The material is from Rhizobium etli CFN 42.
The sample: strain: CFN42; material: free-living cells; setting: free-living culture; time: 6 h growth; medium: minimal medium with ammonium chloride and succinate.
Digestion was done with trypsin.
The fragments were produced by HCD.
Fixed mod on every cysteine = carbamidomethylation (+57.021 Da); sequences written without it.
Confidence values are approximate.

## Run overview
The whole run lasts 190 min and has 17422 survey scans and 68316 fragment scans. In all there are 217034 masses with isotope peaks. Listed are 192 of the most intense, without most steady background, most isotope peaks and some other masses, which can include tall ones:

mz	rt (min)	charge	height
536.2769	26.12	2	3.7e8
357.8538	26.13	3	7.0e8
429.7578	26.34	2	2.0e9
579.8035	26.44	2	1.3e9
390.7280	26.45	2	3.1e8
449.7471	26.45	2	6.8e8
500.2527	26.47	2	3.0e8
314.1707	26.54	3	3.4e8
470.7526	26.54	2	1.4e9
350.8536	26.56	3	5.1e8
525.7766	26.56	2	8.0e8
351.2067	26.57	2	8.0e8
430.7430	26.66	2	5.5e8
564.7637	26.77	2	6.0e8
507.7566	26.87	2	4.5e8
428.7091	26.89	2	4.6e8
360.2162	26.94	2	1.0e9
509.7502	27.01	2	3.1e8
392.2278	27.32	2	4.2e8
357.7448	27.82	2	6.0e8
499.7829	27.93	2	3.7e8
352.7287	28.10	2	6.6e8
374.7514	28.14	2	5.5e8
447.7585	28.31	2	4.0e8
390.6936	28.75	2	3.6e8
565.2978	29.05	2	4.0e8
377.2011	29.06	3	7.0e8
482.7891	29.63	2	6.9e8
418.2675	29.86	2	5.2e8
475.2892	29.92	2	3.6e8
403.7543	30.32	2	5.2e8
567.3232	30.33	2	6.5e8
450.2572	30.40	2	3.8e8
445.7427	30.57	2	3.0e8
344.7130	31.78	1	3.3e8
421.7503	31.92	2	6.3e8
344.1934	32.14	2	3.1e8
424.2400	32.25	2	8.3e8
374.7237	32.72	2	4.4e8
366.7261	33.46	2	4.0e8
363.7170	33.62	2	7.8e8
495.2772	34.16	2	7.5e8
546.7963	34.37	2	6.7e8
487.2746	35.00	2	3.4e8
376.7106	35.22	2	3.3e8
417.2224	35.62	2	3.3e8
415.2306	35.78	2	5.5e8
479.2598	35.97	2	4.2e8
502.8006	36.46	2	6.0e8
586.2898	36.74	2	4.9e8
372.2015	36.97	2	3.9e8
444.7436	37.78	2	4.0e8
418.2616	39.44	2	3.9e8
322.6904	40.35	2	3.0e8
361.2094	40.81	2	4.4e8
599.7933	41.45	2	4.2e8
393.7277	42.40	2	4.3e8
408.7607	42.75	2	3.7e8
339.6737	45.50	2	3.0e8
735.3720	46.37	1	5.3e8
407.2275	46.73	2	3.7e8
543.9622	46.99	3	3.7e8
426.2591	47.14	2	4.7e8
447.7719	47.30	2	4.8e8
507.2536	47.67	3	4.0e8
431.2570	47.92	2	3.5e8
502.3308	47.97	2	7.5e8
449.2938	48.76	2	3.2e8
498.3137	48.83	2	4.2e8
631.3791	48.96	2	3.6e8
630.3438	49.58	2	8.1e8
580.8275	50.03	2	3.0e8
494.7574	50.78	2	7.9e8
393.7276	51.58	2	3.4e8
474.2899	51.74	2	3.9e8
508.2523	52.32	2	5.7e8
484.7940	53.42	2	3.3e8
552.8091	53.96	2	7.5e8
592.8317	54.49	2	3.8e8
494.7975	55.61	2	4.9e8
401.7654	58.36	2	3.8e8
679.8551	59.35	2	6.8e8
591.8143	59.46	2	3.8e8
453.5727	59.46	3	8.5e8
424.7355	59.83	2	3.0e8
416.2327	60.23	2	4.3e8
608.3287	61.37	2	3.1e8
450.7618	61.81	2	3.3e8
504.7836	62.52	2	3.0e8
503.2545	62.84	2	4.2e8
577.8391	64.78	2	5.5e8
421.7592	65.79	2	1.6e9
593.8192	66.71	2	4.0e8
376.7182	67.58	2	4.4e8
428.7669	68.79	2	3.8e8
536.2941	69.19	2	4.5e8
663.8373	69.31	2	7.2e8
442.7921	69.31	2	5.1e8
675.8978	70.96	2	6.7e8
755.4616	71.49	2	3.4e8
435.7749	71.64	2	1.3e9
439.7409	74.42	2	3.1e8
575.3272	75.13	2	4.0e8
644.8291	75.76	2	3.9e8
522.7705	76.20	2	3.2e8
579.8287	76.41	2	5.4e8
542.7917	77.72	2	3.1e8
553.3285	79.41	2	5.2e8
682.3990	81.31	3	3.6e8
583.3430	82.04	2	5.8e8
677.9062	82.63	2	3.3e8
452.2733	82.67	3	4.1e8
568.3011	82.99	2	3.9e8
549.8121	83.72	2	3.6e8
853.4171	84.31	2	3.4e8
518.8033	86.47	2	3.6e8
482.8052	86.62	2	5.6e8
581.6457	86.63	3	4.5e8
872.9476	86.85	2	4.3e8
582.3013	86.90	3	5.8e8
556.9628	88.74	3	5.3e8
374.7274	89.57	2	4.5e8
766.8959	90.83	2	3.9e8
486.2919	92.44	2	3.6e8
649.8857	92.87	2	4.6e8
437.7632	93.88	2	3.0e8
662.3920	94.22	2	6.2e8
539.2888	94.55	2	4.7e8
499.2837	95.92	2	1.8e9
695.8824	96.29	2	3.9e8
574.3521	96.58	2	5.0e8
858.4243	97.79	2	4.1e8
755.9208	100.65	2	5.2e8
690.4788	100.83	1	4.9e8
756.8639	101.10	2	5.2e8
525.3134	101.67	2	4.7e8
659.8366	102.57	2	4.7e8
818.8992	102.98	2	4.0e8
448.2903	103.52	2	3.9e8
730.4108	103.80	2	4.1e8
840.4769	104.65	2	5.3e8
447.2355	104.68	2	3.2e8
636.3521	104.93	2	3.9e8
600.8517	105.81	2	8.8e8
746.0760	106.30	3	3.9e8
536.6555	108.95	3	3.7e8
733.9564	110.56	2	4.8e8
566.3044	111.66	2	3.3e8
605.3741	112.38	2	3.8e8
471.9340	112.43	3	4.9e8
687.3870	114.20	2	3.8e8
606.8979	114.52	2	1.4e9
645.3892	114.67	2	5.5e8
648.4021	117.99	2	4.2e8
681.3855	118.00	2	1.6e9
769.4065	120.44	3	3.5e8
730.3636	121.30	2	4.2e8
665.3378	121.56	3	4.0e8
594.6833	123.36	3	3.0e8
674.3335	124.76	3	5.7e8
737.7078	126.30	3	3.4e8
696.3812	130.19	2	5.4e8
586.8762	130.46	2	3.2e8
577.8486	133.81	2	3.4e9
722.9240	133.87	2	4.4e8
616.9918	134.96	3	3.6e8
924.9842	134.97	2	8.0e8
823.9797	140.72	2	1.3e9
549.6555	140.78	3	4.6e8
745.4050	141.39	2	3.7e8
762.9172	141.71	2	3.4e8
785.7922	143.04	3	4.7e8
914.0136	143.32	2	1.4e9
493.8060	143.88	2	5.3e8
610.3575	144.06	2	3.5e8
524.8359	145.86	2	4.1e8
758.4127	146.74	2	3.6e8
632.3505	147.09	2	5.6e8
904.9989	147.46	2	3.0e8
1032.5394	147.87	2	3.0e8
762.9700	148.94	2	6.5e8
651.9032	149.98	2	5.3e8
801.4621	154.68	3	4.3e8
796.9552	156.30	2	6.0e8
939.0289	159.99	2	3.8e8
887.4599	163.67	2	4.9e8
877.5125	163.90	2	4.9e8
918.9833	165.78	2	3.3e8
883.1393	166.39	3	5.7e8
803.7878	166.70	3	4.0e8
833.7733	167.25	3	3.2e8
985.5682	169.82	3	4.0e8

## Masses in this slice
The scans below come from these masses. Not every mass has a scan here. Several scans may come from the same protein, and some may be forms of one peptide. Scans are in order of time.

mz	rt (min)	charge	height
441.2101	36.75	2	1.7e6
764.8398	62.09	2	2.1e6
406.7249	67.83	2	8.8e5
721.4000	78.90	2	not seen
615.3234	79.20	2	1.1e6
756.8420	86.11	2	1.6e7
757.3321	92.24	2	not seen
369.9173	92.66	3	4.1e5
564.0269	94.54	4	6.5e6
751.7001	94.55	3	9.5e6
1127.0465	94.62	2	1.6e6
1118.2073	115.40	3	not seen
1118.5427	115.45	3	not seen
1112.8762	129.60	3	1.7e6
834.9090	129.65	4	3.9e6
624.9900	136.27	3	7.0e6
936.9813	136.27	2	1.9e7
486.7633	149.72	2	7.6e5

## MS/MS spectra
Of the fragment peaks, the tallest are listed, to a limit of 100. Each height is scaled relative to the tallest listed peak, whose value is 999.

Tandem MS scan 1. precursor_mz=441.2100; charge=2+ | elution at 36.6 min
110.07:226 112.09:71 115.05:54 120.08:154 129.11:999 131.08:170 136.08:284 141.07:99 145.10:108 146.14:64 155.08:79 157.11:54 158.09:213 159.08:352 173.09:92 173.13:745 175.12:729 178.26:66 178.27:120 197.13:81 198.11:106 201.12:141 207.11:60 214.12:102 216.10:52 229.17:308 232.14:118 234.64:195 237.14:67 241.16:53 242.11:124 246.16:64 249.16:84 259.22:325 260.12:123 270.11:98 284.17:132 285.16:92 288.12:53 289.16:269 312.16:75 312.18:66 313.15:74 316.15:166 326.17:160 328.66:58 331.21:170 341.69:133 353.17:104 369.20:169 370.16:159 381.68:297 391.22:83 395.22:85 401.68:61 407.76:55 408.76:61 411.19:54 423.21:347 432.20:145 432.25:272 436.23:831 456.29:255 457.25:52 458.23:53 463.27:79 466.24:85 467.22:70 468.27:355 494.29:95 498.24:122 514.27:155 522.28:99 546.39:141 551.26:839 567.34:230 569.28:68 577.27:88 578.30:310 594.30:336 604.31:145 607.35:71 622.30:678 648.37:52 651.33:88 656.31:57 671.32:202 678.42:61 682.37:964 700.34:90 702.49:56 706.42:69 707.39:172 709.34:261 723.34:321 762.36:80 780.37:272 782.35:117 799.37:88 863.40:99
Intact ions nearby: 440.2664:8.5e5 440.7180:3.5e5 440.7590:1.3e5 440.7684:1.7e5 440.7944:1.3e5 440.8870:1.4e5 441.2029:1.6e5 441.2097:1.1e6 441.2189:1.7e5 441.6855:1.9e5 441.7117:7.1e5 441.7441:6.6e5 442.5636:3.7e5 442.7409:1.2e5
ID: TGTADFGGR
P(correct): 99%
Fragment matches:
* 112.09 = imm R-NH3
* 120.08 = imm F
* 131.08 = a2+
* 141.07 = b2-H2O+
* 157.11 = y1-H2O+
* 158.09 = y1-NH3+
* 159.08 = b2+
* 175.12 = y1+
* 232.14 = y2+
* 242.11 = b3-H2O+
* 260.12 = b3+
* 270.11 = int. TAD-H2O
* 288.12 = int. TAD
* 289.16 = y3+
* 313.15 = b4-H2O+
* 353.17 = y7-H2O++
* 381.68 = y8-H2O++
* 432.20 = prec-H2O++
* 436.23 = y4+
* 551.26 = y5+
* 622.30 = y6+
* 723.34 = y7+
* 762.36 = y8-H2O+
* 780.37 = y8+

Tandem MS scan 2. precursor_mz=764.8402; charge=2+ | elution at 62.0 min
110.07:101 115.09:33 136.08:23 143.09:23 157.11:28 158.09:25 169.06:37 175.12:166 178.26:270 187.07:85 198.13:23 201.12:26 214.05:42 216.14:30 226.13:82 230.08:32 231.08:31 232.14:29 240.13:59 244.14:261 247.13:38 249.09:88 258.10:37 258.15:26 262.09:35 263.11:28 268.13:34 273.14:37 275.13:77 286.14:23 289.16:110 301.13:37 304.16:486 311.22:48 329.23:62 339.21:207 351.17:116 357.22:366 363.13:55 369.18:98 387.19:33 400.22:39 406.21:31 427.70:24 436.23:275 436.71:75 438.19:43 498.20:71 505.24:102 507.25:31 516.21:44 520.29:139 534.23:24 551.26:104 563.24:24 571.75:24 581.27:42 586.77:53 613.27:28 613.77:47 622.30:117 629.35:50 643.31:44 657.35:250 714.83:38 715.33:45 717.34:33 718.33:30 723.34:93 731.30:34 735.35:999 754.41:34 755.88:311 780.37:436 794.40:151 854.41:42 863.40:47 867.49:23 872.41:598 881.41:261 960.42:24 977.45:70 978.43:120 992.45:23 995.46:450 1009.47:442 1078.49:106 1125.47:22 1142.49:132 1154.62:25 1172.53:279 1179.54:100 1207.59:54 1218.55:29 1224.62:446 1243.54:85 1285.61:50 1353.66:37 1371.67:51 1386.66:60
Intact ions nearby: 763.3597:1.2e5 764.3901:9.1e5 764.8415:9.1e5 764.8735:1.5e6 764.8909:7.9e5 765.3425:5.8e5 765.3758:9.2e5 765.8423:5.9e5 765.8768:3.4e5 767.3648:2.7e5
Against scan 1, this peptide measures about 647.26 Da heavier. Shared peaks include that scan's y1+, y2+, y3+, y4+, y5+, y6+, y7+ and y8+.
ID: EGVTM(ox)NTGTADFGGR
P(correct): 99%
Fragment matches:
* 157.11 = y1-H2O+
* 158.09 = y1-NH3+
* 169.06 = b2-H2O+
* 175.12 = y1+
* 187.07 = b2+
* 232.14 = y2+
* 258.15 = a3+
* 268.13 = b3-H2O+
* 286.14 = b3+
* 289.16 = y3+
* 363.13 = int. TM(ox)N
* 369.18 = b4-H2O+
* 387.19 = b4+
* 436.23 = y4+
* 516.21 = b5-H2O+
* 534.23 = b5+
* 551.26 = y5+
* 571.75 = y11++
* 613.27 = y12-H2O++
* 613.77 = y12-NH3++
* 622.30 = y6+
* 723.34 = y7+
* 731.30 = b7-H2O+
* 780.37 = y8+
* 863.40 = y9-H2O+
* 881.41 = y9+
* 960.42 = b10-H2O+
* 977.45 = y10-H2O+
* 995.46 = y10+
* 1078.49 = y11-CH4SO+
* 1125.47 = y11-NH3+
* 1142.49 = y11+
* 1179.54 = y12-CH4SO+
* 1243.54 = y12+
Likely co-fragmented peptide: RGCPVAIIQGGDER/2 at m/z 764.39, with y2+ 304.16, b7+ 754.41, b8+ 867.49, y11+ 1154.62, b12+ 1224.62, b13+ 1353.66, y13+ 1371.67

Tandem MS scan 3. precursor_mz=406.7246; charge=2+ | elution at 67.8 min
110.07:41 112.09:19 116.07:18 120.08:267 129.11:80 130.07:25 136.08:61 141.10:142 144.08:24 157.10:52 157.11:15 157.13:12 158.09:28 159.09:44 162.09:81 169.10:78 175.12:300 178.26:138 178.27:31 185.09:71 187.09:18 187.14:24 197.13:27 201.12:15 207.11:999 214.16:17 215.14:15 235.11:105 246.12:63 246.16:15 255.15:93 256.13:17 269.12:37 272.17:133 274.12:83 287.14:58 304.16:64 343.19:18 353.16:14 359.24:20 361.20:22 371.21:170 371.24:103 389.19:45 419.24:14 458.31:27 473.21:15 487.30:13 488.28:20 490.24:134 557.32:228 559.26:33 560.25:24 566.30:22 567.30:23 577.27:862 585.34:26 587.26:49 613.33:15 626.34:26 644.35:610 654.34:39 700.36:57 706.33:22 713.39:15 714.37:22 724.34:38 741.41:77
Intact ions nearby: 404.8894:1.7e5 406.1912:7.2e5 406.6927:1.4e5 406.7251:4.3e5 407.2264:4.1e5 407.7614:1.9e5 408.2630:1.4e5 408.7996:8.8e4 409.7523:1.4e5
ID: APSWVPR
P(correct): 99%
Fragment matches:
* 112.09 = imm R-NH3
* 141.10 = a2+
* 157.11 = y1-H2O+
* 158.09 = y1-NH3+
* 159.09 = imm W
* 169.10 = b2+
* 175.12 = y1+
* 255.15 = y2-NH3+
* 256.13 = b3+
* 272.17 = y2+
* 371.21 = y6++
* 371.24 = y3+
* 557.32 = y4+
* 626.34 = y5-H2O+
* 644.35 = y5+
* 741.41 = y6+

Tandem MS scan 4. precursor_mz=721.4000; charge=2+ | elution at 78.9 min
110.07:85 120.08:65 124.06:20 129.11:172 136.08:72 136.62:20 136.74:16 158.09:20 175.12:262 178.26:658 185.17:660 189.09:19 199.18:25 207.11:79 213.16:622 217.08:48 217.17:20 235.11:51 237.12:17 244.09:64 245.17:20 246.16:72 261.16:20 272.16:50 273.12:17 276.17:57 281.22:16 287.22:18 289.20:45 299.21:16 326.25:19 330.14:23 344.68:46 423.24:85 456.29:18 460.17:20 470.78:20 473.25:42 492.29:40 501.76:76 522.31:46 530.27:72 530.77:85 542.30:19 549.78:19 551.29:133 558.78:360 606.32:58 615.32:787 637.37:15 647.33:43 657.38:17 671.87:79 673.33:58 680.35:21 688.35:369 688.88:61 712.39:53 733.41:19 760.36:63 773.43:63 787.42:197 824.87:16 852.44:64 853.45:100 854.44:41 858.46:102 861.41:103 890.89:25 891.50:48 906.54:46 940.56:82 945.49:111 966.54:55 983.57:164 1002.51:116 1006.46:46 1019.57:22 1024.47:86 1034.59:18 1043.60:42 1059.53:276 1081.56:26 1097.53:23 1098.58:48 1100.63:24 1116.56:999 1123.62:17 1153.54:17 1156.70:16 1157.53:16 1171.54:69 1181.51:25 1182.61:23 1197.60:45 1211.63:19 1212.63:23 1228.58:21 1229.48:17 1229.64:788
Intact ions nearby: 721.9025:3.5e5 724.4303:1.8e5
ID: VILGGGSAVHQFTR
P(correct): 99%
Fragment matches:
* 110.07 = imm H
* 120.08 = imm F
* 158.09 = y1-NH3+
* 175.12 = y1+
* 185.17 = a2+
* 213.16 = b2+
* 273.12 = int. GGSA
* 276.17 = y2+
* 326.25 = b3+
* 423.24 = y3+
* 473.25 = y8++
* 501.76 = y9++
* 530.27 = y10++
* 530.77 = y10++ iso1
* 549.78 = y11-H2O++
* 551.29 = y4+
* 558.78 = y11++
* 606.32 = y12-H2O++
* 615.32 = y12++
* 637.37 = b8-H2O+
* 671.87 = y13++
* 688.35 = y5+
* 712.39 = prec-H2O++
* 787.42 = y6+
* 858.46 = y7+
* 891.50 = b10+
* 945.49 = y8+
* 1002.51 = y9+
* 1019.57 = b11+
* 1059.53 = y10+
* 1116.56 = y11+
* 1211.63 = y12-H2O+
* 1212.63 = y12-H2O+ iso1
* 1229.64 = y12+

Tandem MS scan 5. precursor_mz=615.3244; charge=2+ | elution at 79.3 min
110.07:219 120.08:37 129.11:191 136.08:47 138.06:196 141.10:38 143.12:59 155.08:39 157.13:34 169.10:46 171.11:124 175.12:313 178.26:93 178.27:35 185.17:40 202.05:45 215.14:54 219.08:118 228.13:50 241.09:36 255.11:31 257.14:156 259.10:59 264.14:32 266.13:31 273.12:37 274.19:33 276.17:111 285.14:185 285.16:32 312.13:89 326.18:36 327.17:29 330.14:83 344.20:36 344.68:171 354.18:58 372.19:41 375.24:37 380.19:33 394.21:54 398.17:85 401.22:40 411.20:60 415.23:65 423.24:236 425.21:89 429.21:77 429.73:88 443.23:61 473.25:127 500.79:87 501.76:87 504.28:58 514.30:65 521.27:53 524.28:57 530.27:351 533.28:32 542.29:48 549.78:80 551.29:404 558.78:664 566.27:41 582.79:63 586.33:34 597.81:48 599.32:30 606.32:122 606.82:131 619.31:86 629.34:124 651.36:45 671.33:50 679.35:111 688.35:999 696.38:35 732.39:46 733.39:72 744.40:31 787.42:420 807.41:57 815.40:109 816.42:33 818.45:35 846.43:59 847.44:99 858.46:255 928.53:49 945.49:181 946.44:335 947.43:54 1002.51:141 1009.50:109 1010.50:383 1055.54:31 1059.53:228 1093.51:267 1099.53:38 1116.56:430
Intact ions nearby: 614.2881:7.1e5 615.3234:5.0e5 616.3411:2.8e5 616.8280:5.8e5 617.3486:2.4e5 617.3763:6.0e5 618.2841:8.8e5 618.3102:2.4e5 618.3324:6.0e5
Compared with scan 4, this peptide measures about 212.15 Da lighter. The peaks in common include scan 4's y8+, y8++, y9+, y9++, y10+, y10++, y11+ and y11++. Shifted by that mass: scan 4's b10+ to 679.35 (b8+ here), b11+ to 807.41 (b9+ here).
ID: LGGGSAVHQFTR
P(correct): 99%
Fragment matches:
* 110.07 = imm H
* 120.08 = imm F
* 143.12 = a2+
* 171.11 = b2+
* 175.12 = y1+
* 228.13 = b3+
* 259.10 = int. GGGS
* 266.13 = int. HQ
* 273.12 = int. GGSA
* 276.17 = y2+
* 344.20 = a5+
* 354.18 = b5-H2O+
* 372.19 = b5+
* 394.21 = y6++
* 415.23 = a6+
* 423.24 = y3+
* 425.21 = b6-H2O+
* 429.73 = y7++
* 443.23 = b6+
* 473.25 = y8++
* 501.76 = y9++
* 514.30 = a7+
* 521.27 = y10-H2O++
* 524.28 = b7-H2O+
* 530.27 = y10++
* 533.28 = y4-H2O+
* 542.29 = b7+
* 549.78 = y11-H2O++
* 551.29 = y4+
* 558.78 = y11++
* 606.32 = prec-H2O++
* 606.82 = prec-H2O++ iso1
* 651.36 = a8+
* 671.33 = y5-NH3+
* 679.35 = b8+
* 688.35 = y5+
* 787.42 = y6+
* 807.41 = b9+
* 858.46 = y7+
* 945.49 = y8+
* 1002.51 = y9+
* 1055.54 = b11+
* 1059.53 = y10+
* 1099.53 = y11-NH3+
* 1116.56 = y11+

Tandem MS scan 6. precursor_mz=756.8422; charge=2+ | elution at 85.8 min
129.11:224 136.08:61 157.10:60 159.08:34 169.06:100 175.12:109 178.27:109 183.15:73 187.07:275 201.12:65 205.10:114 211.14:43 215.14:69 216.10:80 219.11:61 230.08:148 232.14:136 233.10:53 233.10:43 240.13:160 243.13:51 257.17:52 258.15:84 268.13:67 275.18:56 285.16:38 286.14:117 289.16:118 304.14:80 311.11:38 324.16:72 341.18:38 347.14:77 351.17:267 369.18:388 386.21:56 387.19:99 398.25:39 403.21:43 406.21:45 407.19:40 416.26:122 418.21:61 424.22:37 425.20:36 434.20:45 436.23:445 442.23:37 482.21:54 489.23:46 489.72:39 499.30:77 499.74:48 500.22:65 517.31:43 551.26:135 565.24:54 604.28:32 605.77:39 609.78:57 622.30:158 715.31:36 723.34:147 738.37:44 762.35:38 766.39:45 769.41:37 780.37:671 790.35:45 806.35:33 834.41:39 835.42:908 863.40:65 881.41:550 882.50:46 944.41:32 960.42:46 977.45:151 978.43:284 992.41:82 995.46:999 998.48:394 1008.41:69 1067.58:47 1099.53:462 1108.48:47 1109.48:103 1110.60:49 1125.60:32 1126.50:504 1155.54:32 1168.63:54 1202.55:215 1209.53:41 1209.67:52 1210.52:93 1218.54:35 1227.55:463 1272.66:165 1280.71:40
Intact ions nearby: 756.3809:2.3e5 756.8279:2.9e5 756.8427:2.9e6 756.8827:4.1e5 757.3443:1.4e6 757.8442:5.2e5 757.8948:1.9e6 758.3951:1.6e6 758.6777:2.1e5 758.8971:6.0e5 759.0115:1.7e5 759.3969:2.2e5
Relative to scan 2, this peptide measures about 16.00 Da lighter. The peaks in common include scan 2's y3+, y4+, y5+, y6+, y7+, y8+, y9+ and y10+. Moved by the same mass: that scan's y11+ to 1126.50, y12+ to 1227.55.
ID: EGVTMNTGTADFGGR
P(correct): 99%
Fragment matches:
* 157.10 = int. GV
* 159.08 = a2+
* 169.06 = b2-H2O+
* 175.12 = y1+
* 187.07 = b2+
* 201.12 = int. VT
* 205.10 = int. TM-CO
* 216.10 = int. NT
* 232.14 = y2+
* 233.10 = int. TM
* 258.15 = a3+
* 268.13 = b3-H2O+
* 286.14 = b3+
* 289.16 = y3+
* 347.14 = int. TMN
* 369.18 = b4-H2O+
* 387.19 = b4+
* 436.23 = y4+
* 489.23 = y10-H2O++
* 489.72 = y10-NH3++
* 500.22 = b5-H2O+
* 551.26 = y5+
* 604.28 = y6-H2O+
* 605.77 = y12-NH3++
* 622.30 = y6+
* 715.31 = b7-H2O+
* 723.34 = y7+
* 762.35 = y8-H2O+
* 780.37 = y8+
* 863.40 = y9-H2O+
* 881.41 = y9+
* 944.41 = b10-H2O+
* 977.45 = y10-H2O+
* 978.43 = y10-NH3+
* 995.46 = y10+
* 1108.48 = y11-H2O+
* 1109.48 = y11-NH3+
* 1126.50 = y11+
* 1209.53 = y12-H2O+
* 1210.52 = y12-NH3+
* 1227.55 = y12+

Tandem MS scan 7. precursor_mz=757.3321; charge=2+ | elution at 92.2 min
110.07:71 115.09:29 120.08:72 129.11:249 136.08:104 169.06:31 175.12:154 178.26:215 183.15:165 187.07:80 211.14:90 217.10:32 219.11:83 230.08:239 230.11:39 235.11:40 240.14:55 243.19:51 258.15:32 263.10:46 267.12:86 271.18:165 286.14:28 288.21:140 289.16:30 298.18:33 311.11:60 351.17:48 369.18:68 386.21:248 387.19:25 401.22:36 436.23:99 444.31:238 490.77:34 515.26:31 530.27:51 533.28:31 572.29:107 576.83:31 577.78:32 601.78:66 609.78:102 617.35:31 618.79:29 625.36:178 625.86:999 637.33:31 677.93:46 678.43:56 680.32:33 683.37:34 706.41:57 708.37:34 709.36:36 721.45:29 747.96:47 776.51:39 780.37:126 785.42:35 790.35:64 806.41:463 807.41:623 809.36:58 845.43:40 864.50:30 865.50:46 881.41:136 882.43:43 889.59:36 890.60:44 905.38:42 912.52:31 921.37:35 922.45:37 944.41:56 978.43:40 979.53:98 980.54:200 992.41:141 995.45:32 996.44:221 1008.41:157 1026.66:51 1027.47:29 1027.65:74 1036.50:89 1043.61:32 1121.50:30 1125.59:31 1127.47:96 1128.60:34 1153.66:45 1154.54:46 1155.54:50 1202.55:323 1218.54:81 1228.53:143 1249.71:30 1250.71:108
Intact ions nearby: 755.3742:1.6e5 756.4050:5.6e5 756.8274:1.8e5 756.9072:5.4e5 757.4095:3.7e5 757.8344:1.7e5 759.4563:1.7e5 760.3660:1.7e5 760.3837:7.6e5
Against scan 6, this peptide measures about 0.98 Da heavier. The peaks in common include that scan's b2+, b3+, b4+, y1+, y3+, y4+, y8+ and y9+. Shifted by that mass: scan 6's y10+ to 996.44, y11+ to 1127.47, y12+ to 1228.53.
ID: EGVTMN(deam)TGTADFGGR
P(correct): 90%
Fragment matches:
* 120.08 = imm F
* 169.06 = b2-H2O+
* 175.12 = y1+
* 187.07 = b2+
* 258.15 = a3+
* 286.14 = b3+
* 289.16 = y3+
* 369.18 = b4-H2O+
* 387.19 = b4+
* 436.23 = y4+
* 780.37 = y8+
* 881.41 = y9+
* 978.43 = y10-H2O+
* 996.44 = y10+
* 1127.47 = y11+
* 1228.53 = y12+

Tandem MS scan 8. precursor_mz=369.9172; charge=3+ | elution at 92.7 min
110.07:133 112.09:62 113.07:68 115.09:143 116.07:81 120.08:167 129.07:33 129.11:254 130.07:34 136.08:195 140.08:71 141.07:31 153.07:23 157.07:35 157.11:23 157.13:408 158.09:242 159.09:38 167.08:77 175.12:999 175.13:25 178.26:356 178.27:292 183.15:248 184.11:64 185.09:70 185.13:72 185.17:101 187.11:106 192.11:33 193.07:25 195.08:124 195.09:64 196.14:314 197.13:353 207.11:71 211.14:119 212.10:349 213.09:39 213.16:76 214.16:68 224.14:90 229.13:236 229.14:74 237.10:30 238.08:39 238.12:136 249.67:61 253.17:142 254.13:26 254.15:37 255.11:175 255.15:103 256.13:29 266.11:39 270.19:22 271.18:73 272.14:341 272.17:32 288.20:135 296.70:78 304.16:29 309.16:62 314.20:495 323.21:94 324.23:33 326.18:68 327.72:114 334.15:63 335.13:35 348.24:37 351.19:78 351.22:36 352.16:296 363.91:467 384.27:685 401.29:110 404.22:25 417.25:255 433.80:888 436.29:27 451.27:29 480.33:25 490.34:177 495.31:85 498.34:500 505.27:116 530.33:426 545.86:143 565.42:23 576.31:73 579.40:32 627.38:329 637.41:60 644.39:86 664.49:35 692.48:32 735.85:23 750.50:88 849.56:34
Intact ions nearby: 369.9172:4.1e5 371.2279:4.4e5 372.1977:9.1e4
ID: QLVLRPILR
P(correct): 99%
Fragment matches:
* 112.09 = imm R-NH3
* 157.11 = y1-H2O+
* 158.09 = y1-NH3+
* 175.12 = y1+
* 214.16 = a2+
* 224.14 = b2-H2O+
* 249.67 = y4++
* 270.19 = y2-H2O+
* 271.18 = y2-NH3+
* 288.20 = y2+
* 296.70 = b5-H2O++
* 323.21 = b3-H2O+
* 324.23 = int. PIL
* 327.72 = y5++
* 363.91 = prec-H2O+++
* 384.27 = y6++
* 401.29 = y3+
* 433.80 = y7++
* 436.29 = b4-H2O+
* 480.33 = y4-H2O+
* 490.34 = y8++
* 498.34 = y4+
* 637.41 = y5-NH3+
* 750.50 = y6-NH3+
* 849.56 = y7-NH3+

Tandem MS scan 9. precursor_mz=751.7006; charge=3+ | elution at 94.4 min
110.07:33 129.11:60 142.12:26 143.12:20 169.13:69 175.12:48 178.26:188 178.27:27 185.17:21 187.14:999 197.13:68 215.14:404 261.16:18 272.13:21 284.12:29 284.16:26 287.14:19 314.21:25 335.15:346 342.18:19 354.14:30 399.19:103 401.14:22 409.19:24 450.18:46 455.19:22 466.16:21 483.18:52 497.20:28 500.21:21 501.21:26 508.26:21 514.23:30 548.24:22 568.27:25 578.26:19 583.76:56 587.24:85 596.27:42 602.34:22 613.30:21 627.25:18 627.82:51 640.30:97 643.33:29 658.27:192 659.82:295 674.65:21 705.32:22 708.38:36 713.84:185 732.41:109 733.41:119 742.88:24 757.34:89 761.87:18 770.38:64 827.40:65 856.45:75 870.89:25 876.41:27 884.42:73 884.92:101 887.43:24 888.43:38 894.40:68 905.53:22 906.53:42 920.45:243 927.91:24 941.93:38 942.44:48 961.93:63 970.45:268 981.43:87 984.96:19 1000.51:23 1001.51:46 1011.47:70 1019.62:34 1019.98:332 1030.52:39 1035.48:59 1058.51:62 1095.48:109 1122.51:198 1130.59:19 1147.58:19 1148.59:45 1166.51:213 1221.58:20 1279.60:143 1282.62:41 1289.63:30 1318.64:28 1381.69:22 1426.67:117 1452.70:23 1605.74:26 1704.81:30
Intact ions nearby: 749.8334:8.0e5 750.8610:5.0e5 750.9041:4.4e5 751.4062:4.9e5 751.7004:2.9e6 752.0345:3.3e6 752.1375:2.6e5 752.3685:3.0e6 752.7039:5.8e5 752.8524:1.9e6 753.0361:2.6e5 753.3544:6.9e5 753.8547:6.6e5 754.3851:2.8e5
ID: TIVGDNNLFLANSHVAHDCR
P(correct): 99%
Fragment matches:
* 110.07 = imm H
* 175.12 = y1+
* 187.14 = a2+
* 197.13 = b2-H2O+
* 215.14 = b2+
* 261.16 = int. LF
* 272.13 = int. VGD
* 314.21 = b3+
* 335.15 = y2+
* 342.18 = int. NNL
* 401.14 = int. GDNN
* 450.18 = y3+
* 548.24 = y9++
* 583.76 = y10++
* 587.24 = y4+
* 640.30 = y11++
* 658.27 = y5+
* 705.32 = y12-NH3++
* 713.84 = y12++
* 757.34 = y6+
* 761.87 = y13-NH3++
* 770.38 = y13++
* 827.40 = y14++
* 884.42 = y15++
* 884.92 = y15++ iso1
* 894.40 = y7+
* 941.93 = y16++
* 942.44 = y16++ iso1
* 961.93 = y17-NH3++
* 970.45 = y17++
* 981.43 = y8+
* 1011.47 = y18-NH3++
* 1019.98 = y18++
* 1095.48 = y9+
* 1166.51 = y10+
* 1279.60 = y11+
* 1426.67 = y12+

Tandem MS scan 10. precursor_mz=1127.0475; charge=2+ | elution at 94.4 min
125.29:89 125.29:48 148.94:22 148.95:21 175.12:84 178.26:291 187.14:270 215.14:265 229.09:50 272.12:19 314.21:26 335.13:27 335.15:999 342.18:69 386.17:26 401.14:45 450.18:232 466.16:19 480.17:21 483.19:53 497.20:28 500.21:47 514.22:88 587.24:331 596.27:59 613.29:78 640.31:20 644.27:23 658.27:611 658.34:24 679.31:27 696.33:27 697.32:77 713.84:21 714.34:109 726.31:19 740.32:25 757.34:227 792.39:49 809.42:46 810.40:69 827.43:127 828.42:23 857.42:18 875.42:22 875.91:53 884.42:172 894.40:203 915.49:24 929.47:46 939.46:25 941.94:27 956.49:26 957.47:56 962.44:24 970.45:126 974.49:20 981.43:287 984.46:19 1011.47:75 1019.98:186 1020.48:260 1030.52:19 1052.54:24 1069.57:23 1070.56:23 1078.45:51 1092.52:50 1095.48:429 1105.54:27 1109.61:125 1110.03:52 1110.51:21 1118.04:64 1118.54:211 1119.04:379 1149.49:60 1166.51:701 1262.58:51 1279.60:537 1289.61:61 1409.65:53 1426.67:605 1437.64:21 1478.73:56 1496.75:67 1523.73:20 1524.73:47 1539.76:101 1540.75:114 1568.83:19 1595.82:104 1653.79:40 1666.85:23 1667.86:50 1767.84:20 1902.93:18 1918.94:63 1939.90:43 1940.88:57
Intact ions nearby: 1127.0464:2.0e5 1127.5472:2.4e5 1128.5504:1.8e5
Same neutral mass as scan 9, at another charge and at about the same time. The peaks in common include scan 9's y11+, y11++, y12+, y12++, y15++, y16++, y17++ and y18++.
ID: TIVGDNNLFLANSHVAHDCR
P(correct): 99%
Fragment matches:
* 175.12 = y1+
* 187.14 = a2+
* 215.14 = b2+
* 229.09 = int. NN
* 272.12 = int. VGD
* 314.21 = b3+
* 335.15 = y2+
* 342.18 = int. NNL
* 386.17 = int. VGDN
* 401.14 = int. GDNN
* 450.18 = y3+
* 587.24 = y4+
* 640.31 = y11++
* 658.27 = y5+
* 696.33 = b7-H2O+
* 697.32 = b7-NH3+
* 713.84 = y12++
* 714.34 = b7+
* 740.32 = y6-NH3+
* 757.34 = y6+
* 809.42 = b8-H2O+
* 810.40 = b8-NH3+
* 827.43 = b8+
* 875.42 = y15-H2O++
* 875.91 = y15-NH3++
* 884.42 = y15++
* 894.40 = y7+
* 941.94 = y16++
* 956.49 = b9-H2O+
* 957.47 = b9-NH3+
* 970.45 = y17++
* 974.49 = b9+
* 981.43 = y8+
* 1011.47 = y18-NH3++
* 1019.98 = y18++
* 1020.48 = y18++ iso1
* 1069.57 = b10-H2O+
* 1070.56 = b10-NH3+
* 1078.45 = y9-NH3+
* 1095.48 = y9+
* 1118.04 = prec-H2O++
* 1118.54 = prec-NH3++
* 1119.04 = prec-NH3++ iso1
* 1149.49 = y10-NH3+
* 1166.51 = y10+
* 1262.58 = y11-NH3+
* 1279.60 = y11+
* 1409.65 = y12-NH3+
* 1426.67 = y12+
* 1478.73 = b14-H2O+
* 1496.75 = b14+
* 1539.76 = y13+
* 1540.75 = y13+ iso1
* 1595.82 = b15+
* 1653.79 = y14+
* 1666.85 = b16+
* 1767.84 = y15+
* 1918.94 = b18+
* 1939.90 = y17+

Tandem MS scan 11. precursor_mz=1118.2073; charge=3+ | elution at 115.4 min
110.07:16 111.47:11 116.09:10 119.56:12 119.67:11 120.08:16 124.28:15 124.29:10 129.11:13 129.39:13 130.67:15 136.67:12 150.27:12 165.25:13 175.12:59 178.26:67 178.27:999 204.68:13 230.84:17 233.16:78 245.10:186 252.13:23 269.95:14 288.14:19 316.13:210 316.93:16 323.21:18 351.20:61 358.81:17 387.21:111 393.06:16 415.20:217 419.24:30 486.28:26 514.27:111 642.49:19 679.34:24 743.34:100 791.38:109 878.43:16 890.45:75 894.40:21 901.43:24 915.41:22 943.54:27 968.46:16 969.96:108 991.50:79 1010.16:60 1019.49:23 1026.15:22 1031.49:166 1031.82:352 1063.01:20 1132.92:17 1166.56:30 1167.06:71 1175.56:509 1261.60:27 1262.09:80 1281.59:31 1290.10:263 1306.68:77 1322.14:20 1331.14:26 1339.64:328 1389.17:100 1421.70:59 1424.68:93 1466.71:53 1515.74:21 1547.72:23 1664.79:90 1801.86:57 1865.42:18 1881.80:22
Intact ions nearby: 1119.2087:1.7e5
ID: IFPM(ox)AVVGGDPQSVHHGGEDTTLTVGANCTIR
P(correct): 99%
Fragment matches:
* 110.07 = imm H
* 120.08 = imm F
* 175.12 = y1+
* 233.16 = a2+
* 245.10 = int. PM(ox)
* 316.13 = int. PM(ox)A
* 415.20 = int. PM(ox)AV
* 514.27 = int. PM(ox)AVV
* 791.38 = y7+
* 890.45 = y8+
* 901.43 = y17++
* 969.96 = y18++
* 991.50 = y9+
* 1019.49 = y19++
* 1031.49 = y30+++
* 1031.82 = y30+++ iso1
* 1063.01 = y20++
* 1166.56 = y22-H2O++
* 1167.06 = y22-NH3++
* 1175.56 = y22++
* 1261.60 = y24++
* 1281.59 = y25-NH3++
* 1290.10 = y25++
* 1306.68 = y12+
* 1331.14 = y26-NH3++
* 1339.64 = y26++
* 1389.17 = y27++
* 1421.70 = y13+
* 1424.68 = y28++
* 1664.79 = y16+
* 1801.86 = y17+

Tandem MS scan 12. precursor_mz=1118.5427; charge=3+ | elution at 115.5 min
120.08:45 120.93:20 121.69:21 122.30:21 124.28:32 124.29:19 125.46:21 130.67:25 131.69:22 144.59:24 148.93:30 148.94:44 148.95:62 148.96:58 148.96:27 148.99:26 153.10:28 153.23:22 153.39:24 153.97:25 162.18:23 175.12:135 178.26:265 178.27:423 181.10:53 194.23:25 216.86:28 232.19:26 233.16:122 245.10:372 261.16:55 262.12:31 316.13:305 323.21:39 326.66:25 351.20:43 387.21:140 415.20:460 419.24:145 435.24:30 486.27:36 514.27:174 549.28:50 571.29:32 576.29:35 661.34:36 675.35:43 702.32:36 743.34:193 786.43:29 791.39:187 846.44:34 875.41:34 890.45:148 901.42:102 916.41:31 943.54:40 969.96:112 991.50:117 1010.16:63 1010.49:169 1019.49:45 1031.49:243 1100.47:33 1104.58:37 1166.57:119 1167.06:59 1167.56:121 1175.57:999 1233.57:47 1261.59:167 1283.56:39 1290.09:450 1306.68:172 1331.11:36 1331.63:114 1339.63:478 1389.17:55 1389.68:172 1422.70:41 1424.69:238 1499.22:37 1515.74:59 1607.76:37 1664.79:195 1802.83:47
ID: IFPM(ox)AVVGGDPQSVHHGGEDTTLTVGANCTIR via the M+1 peak
P(correct): 99%
Fragment matches:
* 120.08 = imm F
* 175.12 = y1+
* 233.16 = a2+
* 245.10 = int. PM(ox)
* 261.16 = b2+
* 316.13 = int. PM(ox)A
* 415.20 = int. PM(ox)AV
* 514.27 = int. PM(ox)AVV
* 549.28 = y4+
* 571.29 = int. PM(ox)AVVG
* 576.29 = b5+
* 675.35 = b6+
* 791.39 = y7+
* 890.45 = y8+
* 901.42 = y17++
* 969.96 = y18++
* 991.50 = y9+
* 1010.49 = y19-H2O++
* 1019.49 = y19++
* 1031.49 = y30+++
* 1104.58 = y10+
* 1166.57 = y22-H2O++
* 1167.06 = y22-NH3++
* 1167.56 = y22-NH3++ iso1
* 1175.57 = y22++
* 1261.59 = y24++
* 1290.09 = y25++
* 1306.68 = y12+
* 1339.63 = y26++
* 1389.17 = y27++
* 1389.68 = y27++ iso1
* 1424.69 = y28++
* 1607.76 = y15+
* 1664.79 = y16+

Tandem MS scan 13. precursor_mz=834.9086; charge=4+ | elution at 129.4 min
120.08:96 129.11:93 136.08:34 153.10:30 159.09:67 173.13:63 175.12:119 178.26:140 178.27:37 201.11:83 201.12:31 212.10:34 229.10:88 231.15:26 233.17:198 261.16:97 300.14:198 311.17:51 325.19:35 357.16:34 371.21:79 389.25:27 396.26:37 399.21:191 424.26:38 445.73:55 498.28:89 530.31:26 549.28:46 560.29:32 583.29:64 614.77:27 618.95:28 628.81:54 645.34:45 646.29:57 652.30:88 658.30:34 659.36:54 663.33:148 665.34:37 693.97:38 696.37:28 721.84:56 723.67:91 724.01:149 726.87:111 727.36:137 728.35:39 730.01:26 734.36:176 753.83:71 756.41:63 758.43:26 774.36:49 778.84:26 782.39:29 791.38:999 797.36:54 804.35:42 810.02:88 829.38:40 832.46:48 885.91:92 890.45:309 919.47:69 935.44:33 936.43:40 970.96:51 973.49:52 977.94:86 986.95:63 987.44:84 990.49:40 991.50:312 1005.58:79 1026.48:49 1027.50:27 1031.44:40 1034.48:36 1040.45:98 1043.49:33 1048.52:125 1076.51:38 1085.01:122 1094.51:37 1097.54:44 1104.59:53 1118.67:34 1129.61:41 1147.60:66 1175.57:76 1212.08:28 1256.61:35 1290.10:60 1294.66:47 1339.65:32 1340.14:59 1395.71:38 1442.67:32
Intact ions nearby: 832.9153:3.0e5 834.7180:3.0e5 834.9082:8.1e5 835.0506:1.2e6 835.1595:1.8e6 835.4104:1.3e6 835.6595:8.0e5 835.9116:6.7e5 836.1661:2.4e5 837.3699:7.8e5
Relative to scan 11, the neutral mass is about 15.99 Da lighter. Shared peaks include that scan's y1+, y7+, y8+, y9+, y22++, y25++ and y26++.
ID: IFPMAVVGGDPQSVHHGGEDTTLTVGANCTIR
P(correct): 90%
Fragment matches:
* 120.08 = imm F
* 173.13 = int. TV-CO
* 175.12 = y1+
* 201.11 = int. PM-CO
* 201.12 = int. TV
* 229.10 = int. PM
* 233.17 = a2+
* 261.16 = b2+
* 300.14 = int. PMA
* 389.25 = y3+
* 399.21 = int. PMAV
* 445.73 = y8++
* 498.28 = int. PMAVV
* 549.28 = y4+
* 560.29 = b5+
* 645.34 = y12-NH3++
* 659.36 = b6+
* 663.33 = y5+
* 734.36 = y6+
* 758.43 = b7+
* 774.36 = y7-NH3+
* 791.38 = y7+
* 890.45 = y8+
* 973.49 = y9-H2O+
* 991.50 = y9+
* 1104.59 = y10+
* 1175.57 = y22++
* 1290.10 = y25++
* 1339.65 = y26++
* 1340.14 = y26++ iso1

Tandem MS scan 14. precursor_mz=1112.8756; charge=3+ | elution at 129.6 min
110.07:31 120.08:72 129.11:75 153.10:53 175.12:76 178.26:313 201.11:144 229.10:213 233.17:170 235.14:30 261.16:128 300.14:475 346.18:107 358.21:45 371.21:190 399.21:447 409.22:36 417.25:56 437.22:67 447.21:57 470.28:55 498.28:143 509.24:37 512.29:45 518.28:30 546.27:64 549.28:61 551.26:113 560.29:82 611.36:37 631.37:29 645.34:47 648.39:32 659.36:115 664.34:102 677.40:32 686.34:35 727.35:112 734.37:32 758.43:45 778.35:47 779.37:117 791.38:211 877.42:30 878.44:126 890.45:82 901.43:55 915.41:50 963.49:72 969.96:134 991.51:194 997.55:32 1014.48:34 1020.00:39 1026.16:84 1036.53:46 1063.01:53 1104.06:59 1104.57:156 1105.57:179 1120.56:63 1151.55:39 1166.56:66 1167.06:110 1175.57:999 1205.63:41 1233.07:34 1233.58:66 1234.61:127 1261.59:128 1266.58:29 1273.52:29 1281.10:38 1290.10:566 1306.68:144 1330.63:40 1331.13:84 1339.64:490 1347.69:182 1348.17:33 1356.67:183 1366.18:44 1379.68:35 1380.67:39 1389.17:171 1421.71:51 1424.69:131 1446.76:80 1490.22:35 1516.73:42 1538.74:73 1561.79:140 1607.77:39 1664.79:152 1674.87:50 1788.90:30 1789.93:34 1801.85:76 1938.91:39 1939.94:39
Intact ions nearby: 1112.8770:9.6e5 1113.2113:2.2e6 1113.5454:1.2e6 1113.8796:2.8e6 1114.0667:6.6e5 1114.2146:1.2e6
Same neutral mass as scan 13, in a different charge state and at about the same time. Recurring here: scan 13's y4+, y6+, y7+, y8+, y9+, y22++, y25++ and y26++.
ID: IFPMAVVGGDPQSVHHGGEDTTLTVGANCTIR
P(correct): 99%
Fragment matches:
* 110.07 = imm H
* 120.08 = imm F
* 175.12 = y1+
* 201.11 = int. PM-CO
* 229.10 = int. PM
* 233.17 = a2+
* 261.16 = b2+
* 300.14 = int. PMA
* 358.21 = b3+
* 399.21 = int. PMAV
* 437.22 = y8-NH3++
* 447.21 = int. FPMA
* 498.28 = int. PMAVV
* 549.28 = y4+
* 560.29 = b5+
* 631.37 = a6+
* 659.36 = b6+
* 686.34 = int. PQSVHH
* 734.37 = y6+
* 758.43 = b7+
* 791.38 = y7+
* 890.45 = y8+
* 901.43 = y17++
* 969.96 = y18++
* 991.51 = y9+
* 1026.16 = y30+++
* 1063.01 = y20++
* 1166.56 = y22-H2O++
* 1167.06 = y22-NH3++
* 1175.57 = y22++
* 1205.63 = y11+
* 1233.07 = y23++
* 1233.58 = y23++ iso1
* 1261.59 = y24++
* 1281.10 = y25-H2O++
* 1290.10 = y25++
* 1306.68 = y12+
* 1330.63 = y26-H2O++
* 1331.13 = y26-NH3++
* 1339.64 = y26++
* 1389.17 = y27++
* 1421.71 = y13+
* 1424.69 = y28++
* 1490.22 = y29++
* 1538.74 = y30++
* 1607.77 = y15+
* 1664.79 = y16+
* 1801.85 = y17+
* 1938.91 = y18+

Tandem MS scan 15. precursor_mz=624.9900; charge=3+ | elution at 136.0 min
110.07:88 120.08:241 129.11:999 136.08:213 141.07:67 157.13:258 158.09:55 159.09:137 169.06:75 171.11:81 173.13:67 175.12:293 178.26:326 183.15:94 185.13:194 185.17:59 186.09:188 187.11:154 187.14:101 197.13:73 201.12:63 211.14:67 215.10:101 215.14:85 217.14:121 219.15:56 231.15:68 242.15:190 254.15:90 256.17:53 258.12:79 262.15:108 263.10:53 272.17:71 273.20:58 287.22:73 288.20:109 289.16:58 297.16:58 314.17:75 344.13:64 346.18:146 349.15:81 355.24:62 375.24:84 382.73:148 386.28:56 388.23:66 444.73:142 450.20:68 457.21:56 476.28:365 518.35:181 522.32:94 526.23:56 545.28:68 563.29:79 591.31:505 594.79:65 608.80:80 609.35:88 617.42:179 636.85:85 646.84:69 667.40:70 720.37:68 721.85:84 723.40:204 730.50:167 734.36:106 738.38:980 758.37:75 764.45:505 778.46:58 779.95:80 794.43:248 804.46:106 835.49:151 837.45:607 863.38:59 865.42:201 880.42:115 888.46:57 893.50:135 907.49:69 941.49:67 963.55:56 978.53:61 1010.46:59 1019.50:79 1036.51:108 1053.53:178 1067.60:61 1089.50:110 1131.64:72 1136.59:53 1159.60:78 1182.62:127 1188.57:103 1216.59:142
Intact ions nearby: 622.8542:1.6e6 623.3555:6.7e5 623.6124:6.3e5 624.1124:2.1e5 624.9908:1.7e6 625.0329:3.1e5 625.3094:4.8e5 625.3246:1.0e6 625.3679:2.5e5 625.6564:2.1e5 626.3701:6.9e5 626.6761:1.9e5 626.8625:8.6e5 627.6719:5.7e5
ID: ALAWTLYCVANSPHIR via the M+1 peak
P(correct): 99%
Fragment matches:
* 110.07 = imm H
* 136.08 = imm Y
* 157.13 = a2+
* 158.09 = y1-NH3+
* 159.09 = imm W
* 175.12 = y1+
* 185.13 = b2+
* 256.17 = b3+
* 288.20 = y2+
* 522.32 = y4+
* 563.29 = y14+++
* 608.80 = y10++
* 609.35 = y5+
* 723.40 = y6+
* 794.43 = y7+
* 893.50 = y8+
* 1053.53 = y9+
* 1216.59 = y10+

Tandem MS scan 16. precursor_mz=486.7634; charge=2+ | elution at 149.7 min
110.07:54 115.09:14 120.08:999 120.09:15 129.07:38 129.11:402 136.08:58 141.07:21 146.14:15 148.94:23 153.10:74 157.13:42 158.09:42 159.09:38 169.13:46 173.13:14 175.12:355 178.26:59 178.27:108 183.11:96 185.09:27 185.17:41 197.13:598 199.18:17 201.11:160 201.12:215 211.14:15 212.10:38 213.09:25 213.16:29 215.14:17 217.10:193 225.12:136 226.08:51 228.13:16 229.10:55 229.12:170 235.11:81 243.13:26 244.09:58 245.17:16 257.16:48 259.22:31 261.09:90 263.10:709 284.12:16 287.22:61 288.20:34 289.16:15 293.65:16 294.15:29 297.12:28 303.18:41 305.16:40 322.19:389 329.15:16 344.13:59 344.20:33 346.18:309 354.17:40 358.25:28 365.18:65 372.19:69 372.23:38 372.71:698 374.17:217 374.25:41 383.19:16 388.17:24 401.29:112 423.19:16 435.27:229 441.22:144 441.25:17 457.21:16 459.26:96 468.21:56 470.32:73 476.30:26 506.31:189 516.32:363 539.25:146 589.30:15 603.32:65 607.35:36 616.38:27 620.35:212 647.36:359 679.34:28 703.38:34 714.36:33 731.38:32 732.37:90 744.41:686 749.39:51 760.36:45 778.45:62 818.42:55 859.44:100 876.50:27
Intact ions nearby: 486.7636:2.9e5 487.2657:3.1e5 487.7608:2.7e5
ID: IDPMDLLR
P(correct): 99%
Fragment matches:
* 158.09 = y1-NH3+
* 175.12 = y1+
* 201.12 = a2+
* 229.12 = b2+
* 288.20 = y2+
* 344.13 = int. DPM
* 372.71 = y6++
* 401.29 = y3+
* 457.21 = b4+
* 516.32 = y4+
* 647.36 = y5+
* 744.41 = y6+
* 859.44 = y7+

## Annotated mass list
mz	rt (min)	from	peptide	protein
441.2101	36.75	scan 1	TGTADFGGR	lpxA
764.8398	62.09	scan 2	EGVTM(ox)NTGTADFGGR	lpxA
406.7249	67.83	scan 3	APSWVPR	Probable cytochrome p450 protein (Q2KE52)
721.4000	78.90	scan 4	VILGGGSAVHQFTR	lpxA
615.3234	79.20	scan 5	LGGGSAVHQFTR	lpxA
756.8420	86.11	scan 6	EGVTMNTGTADFGGR	lpxA
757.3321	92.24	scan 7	EGVTMN(deam)TGTADFGGR	lpxA
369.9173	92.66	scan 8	QLVLRPILR	Probable cytochrome p450 protein (Q2KE52)
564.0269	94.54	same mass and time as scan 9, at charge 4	TIVGDNNLFLANSHVAHDCR	lpxA
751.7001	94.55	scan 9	TIVGDNNLFLANSHVAHDCR	lpxA
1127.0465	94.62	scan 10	TIVGDNNLFLANSHVAHDCR	lpxA
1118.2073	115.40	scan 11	IFPM(ox)AVVGGDPQSVHHGGEDTTLTVGANCTIR	lpxA
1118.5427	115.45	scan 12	IFPM(ox)AVVGGDPQSVHHGGEDTTLTVGANCTIR via the M+1 peak	lpxA
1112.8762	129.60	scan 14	IFPMAVVGGDPQSVHHGGEDTTLTVGANCTIR	lpxA
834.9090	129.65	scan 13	IFPMAVVGGDPQSVHHGGEDTTLTVGANCTIR	lpxA
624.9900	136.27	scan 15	ALAWTLYCVANSPHIR via the M+1 peak	Probable cytochrome p450 protein (Q2KE52)
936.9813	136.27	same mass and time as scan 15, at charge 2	ALAWTLYCVANSPHIR via the M+1 peak	Probable cytochrome p450 protein (Q2KE52)
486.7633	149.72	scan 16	IDPMDLLR	Probable cytochrome p450 protein (Q2KE52)

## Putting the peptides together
- Scans 1, 2, 4, 5, 6, 7, 9, 10, 11, 12, 13 and 14: 6 peptides of Acyl-[acyl-carrier-protein]--UDP-N-acetylglucosamine O-acyltransferase (lpxA, Q2K8X7). These scans cover residues 64-130 and 153-166 of its 272 residues.
- Scans 3, 8, 15 and 16: 4 peptides of Probable cytochrome p450 protein (RHE_CH00051, Q2KE52). These scans cover residues 83-91, 190-204 and 279-294 of its 470 residues.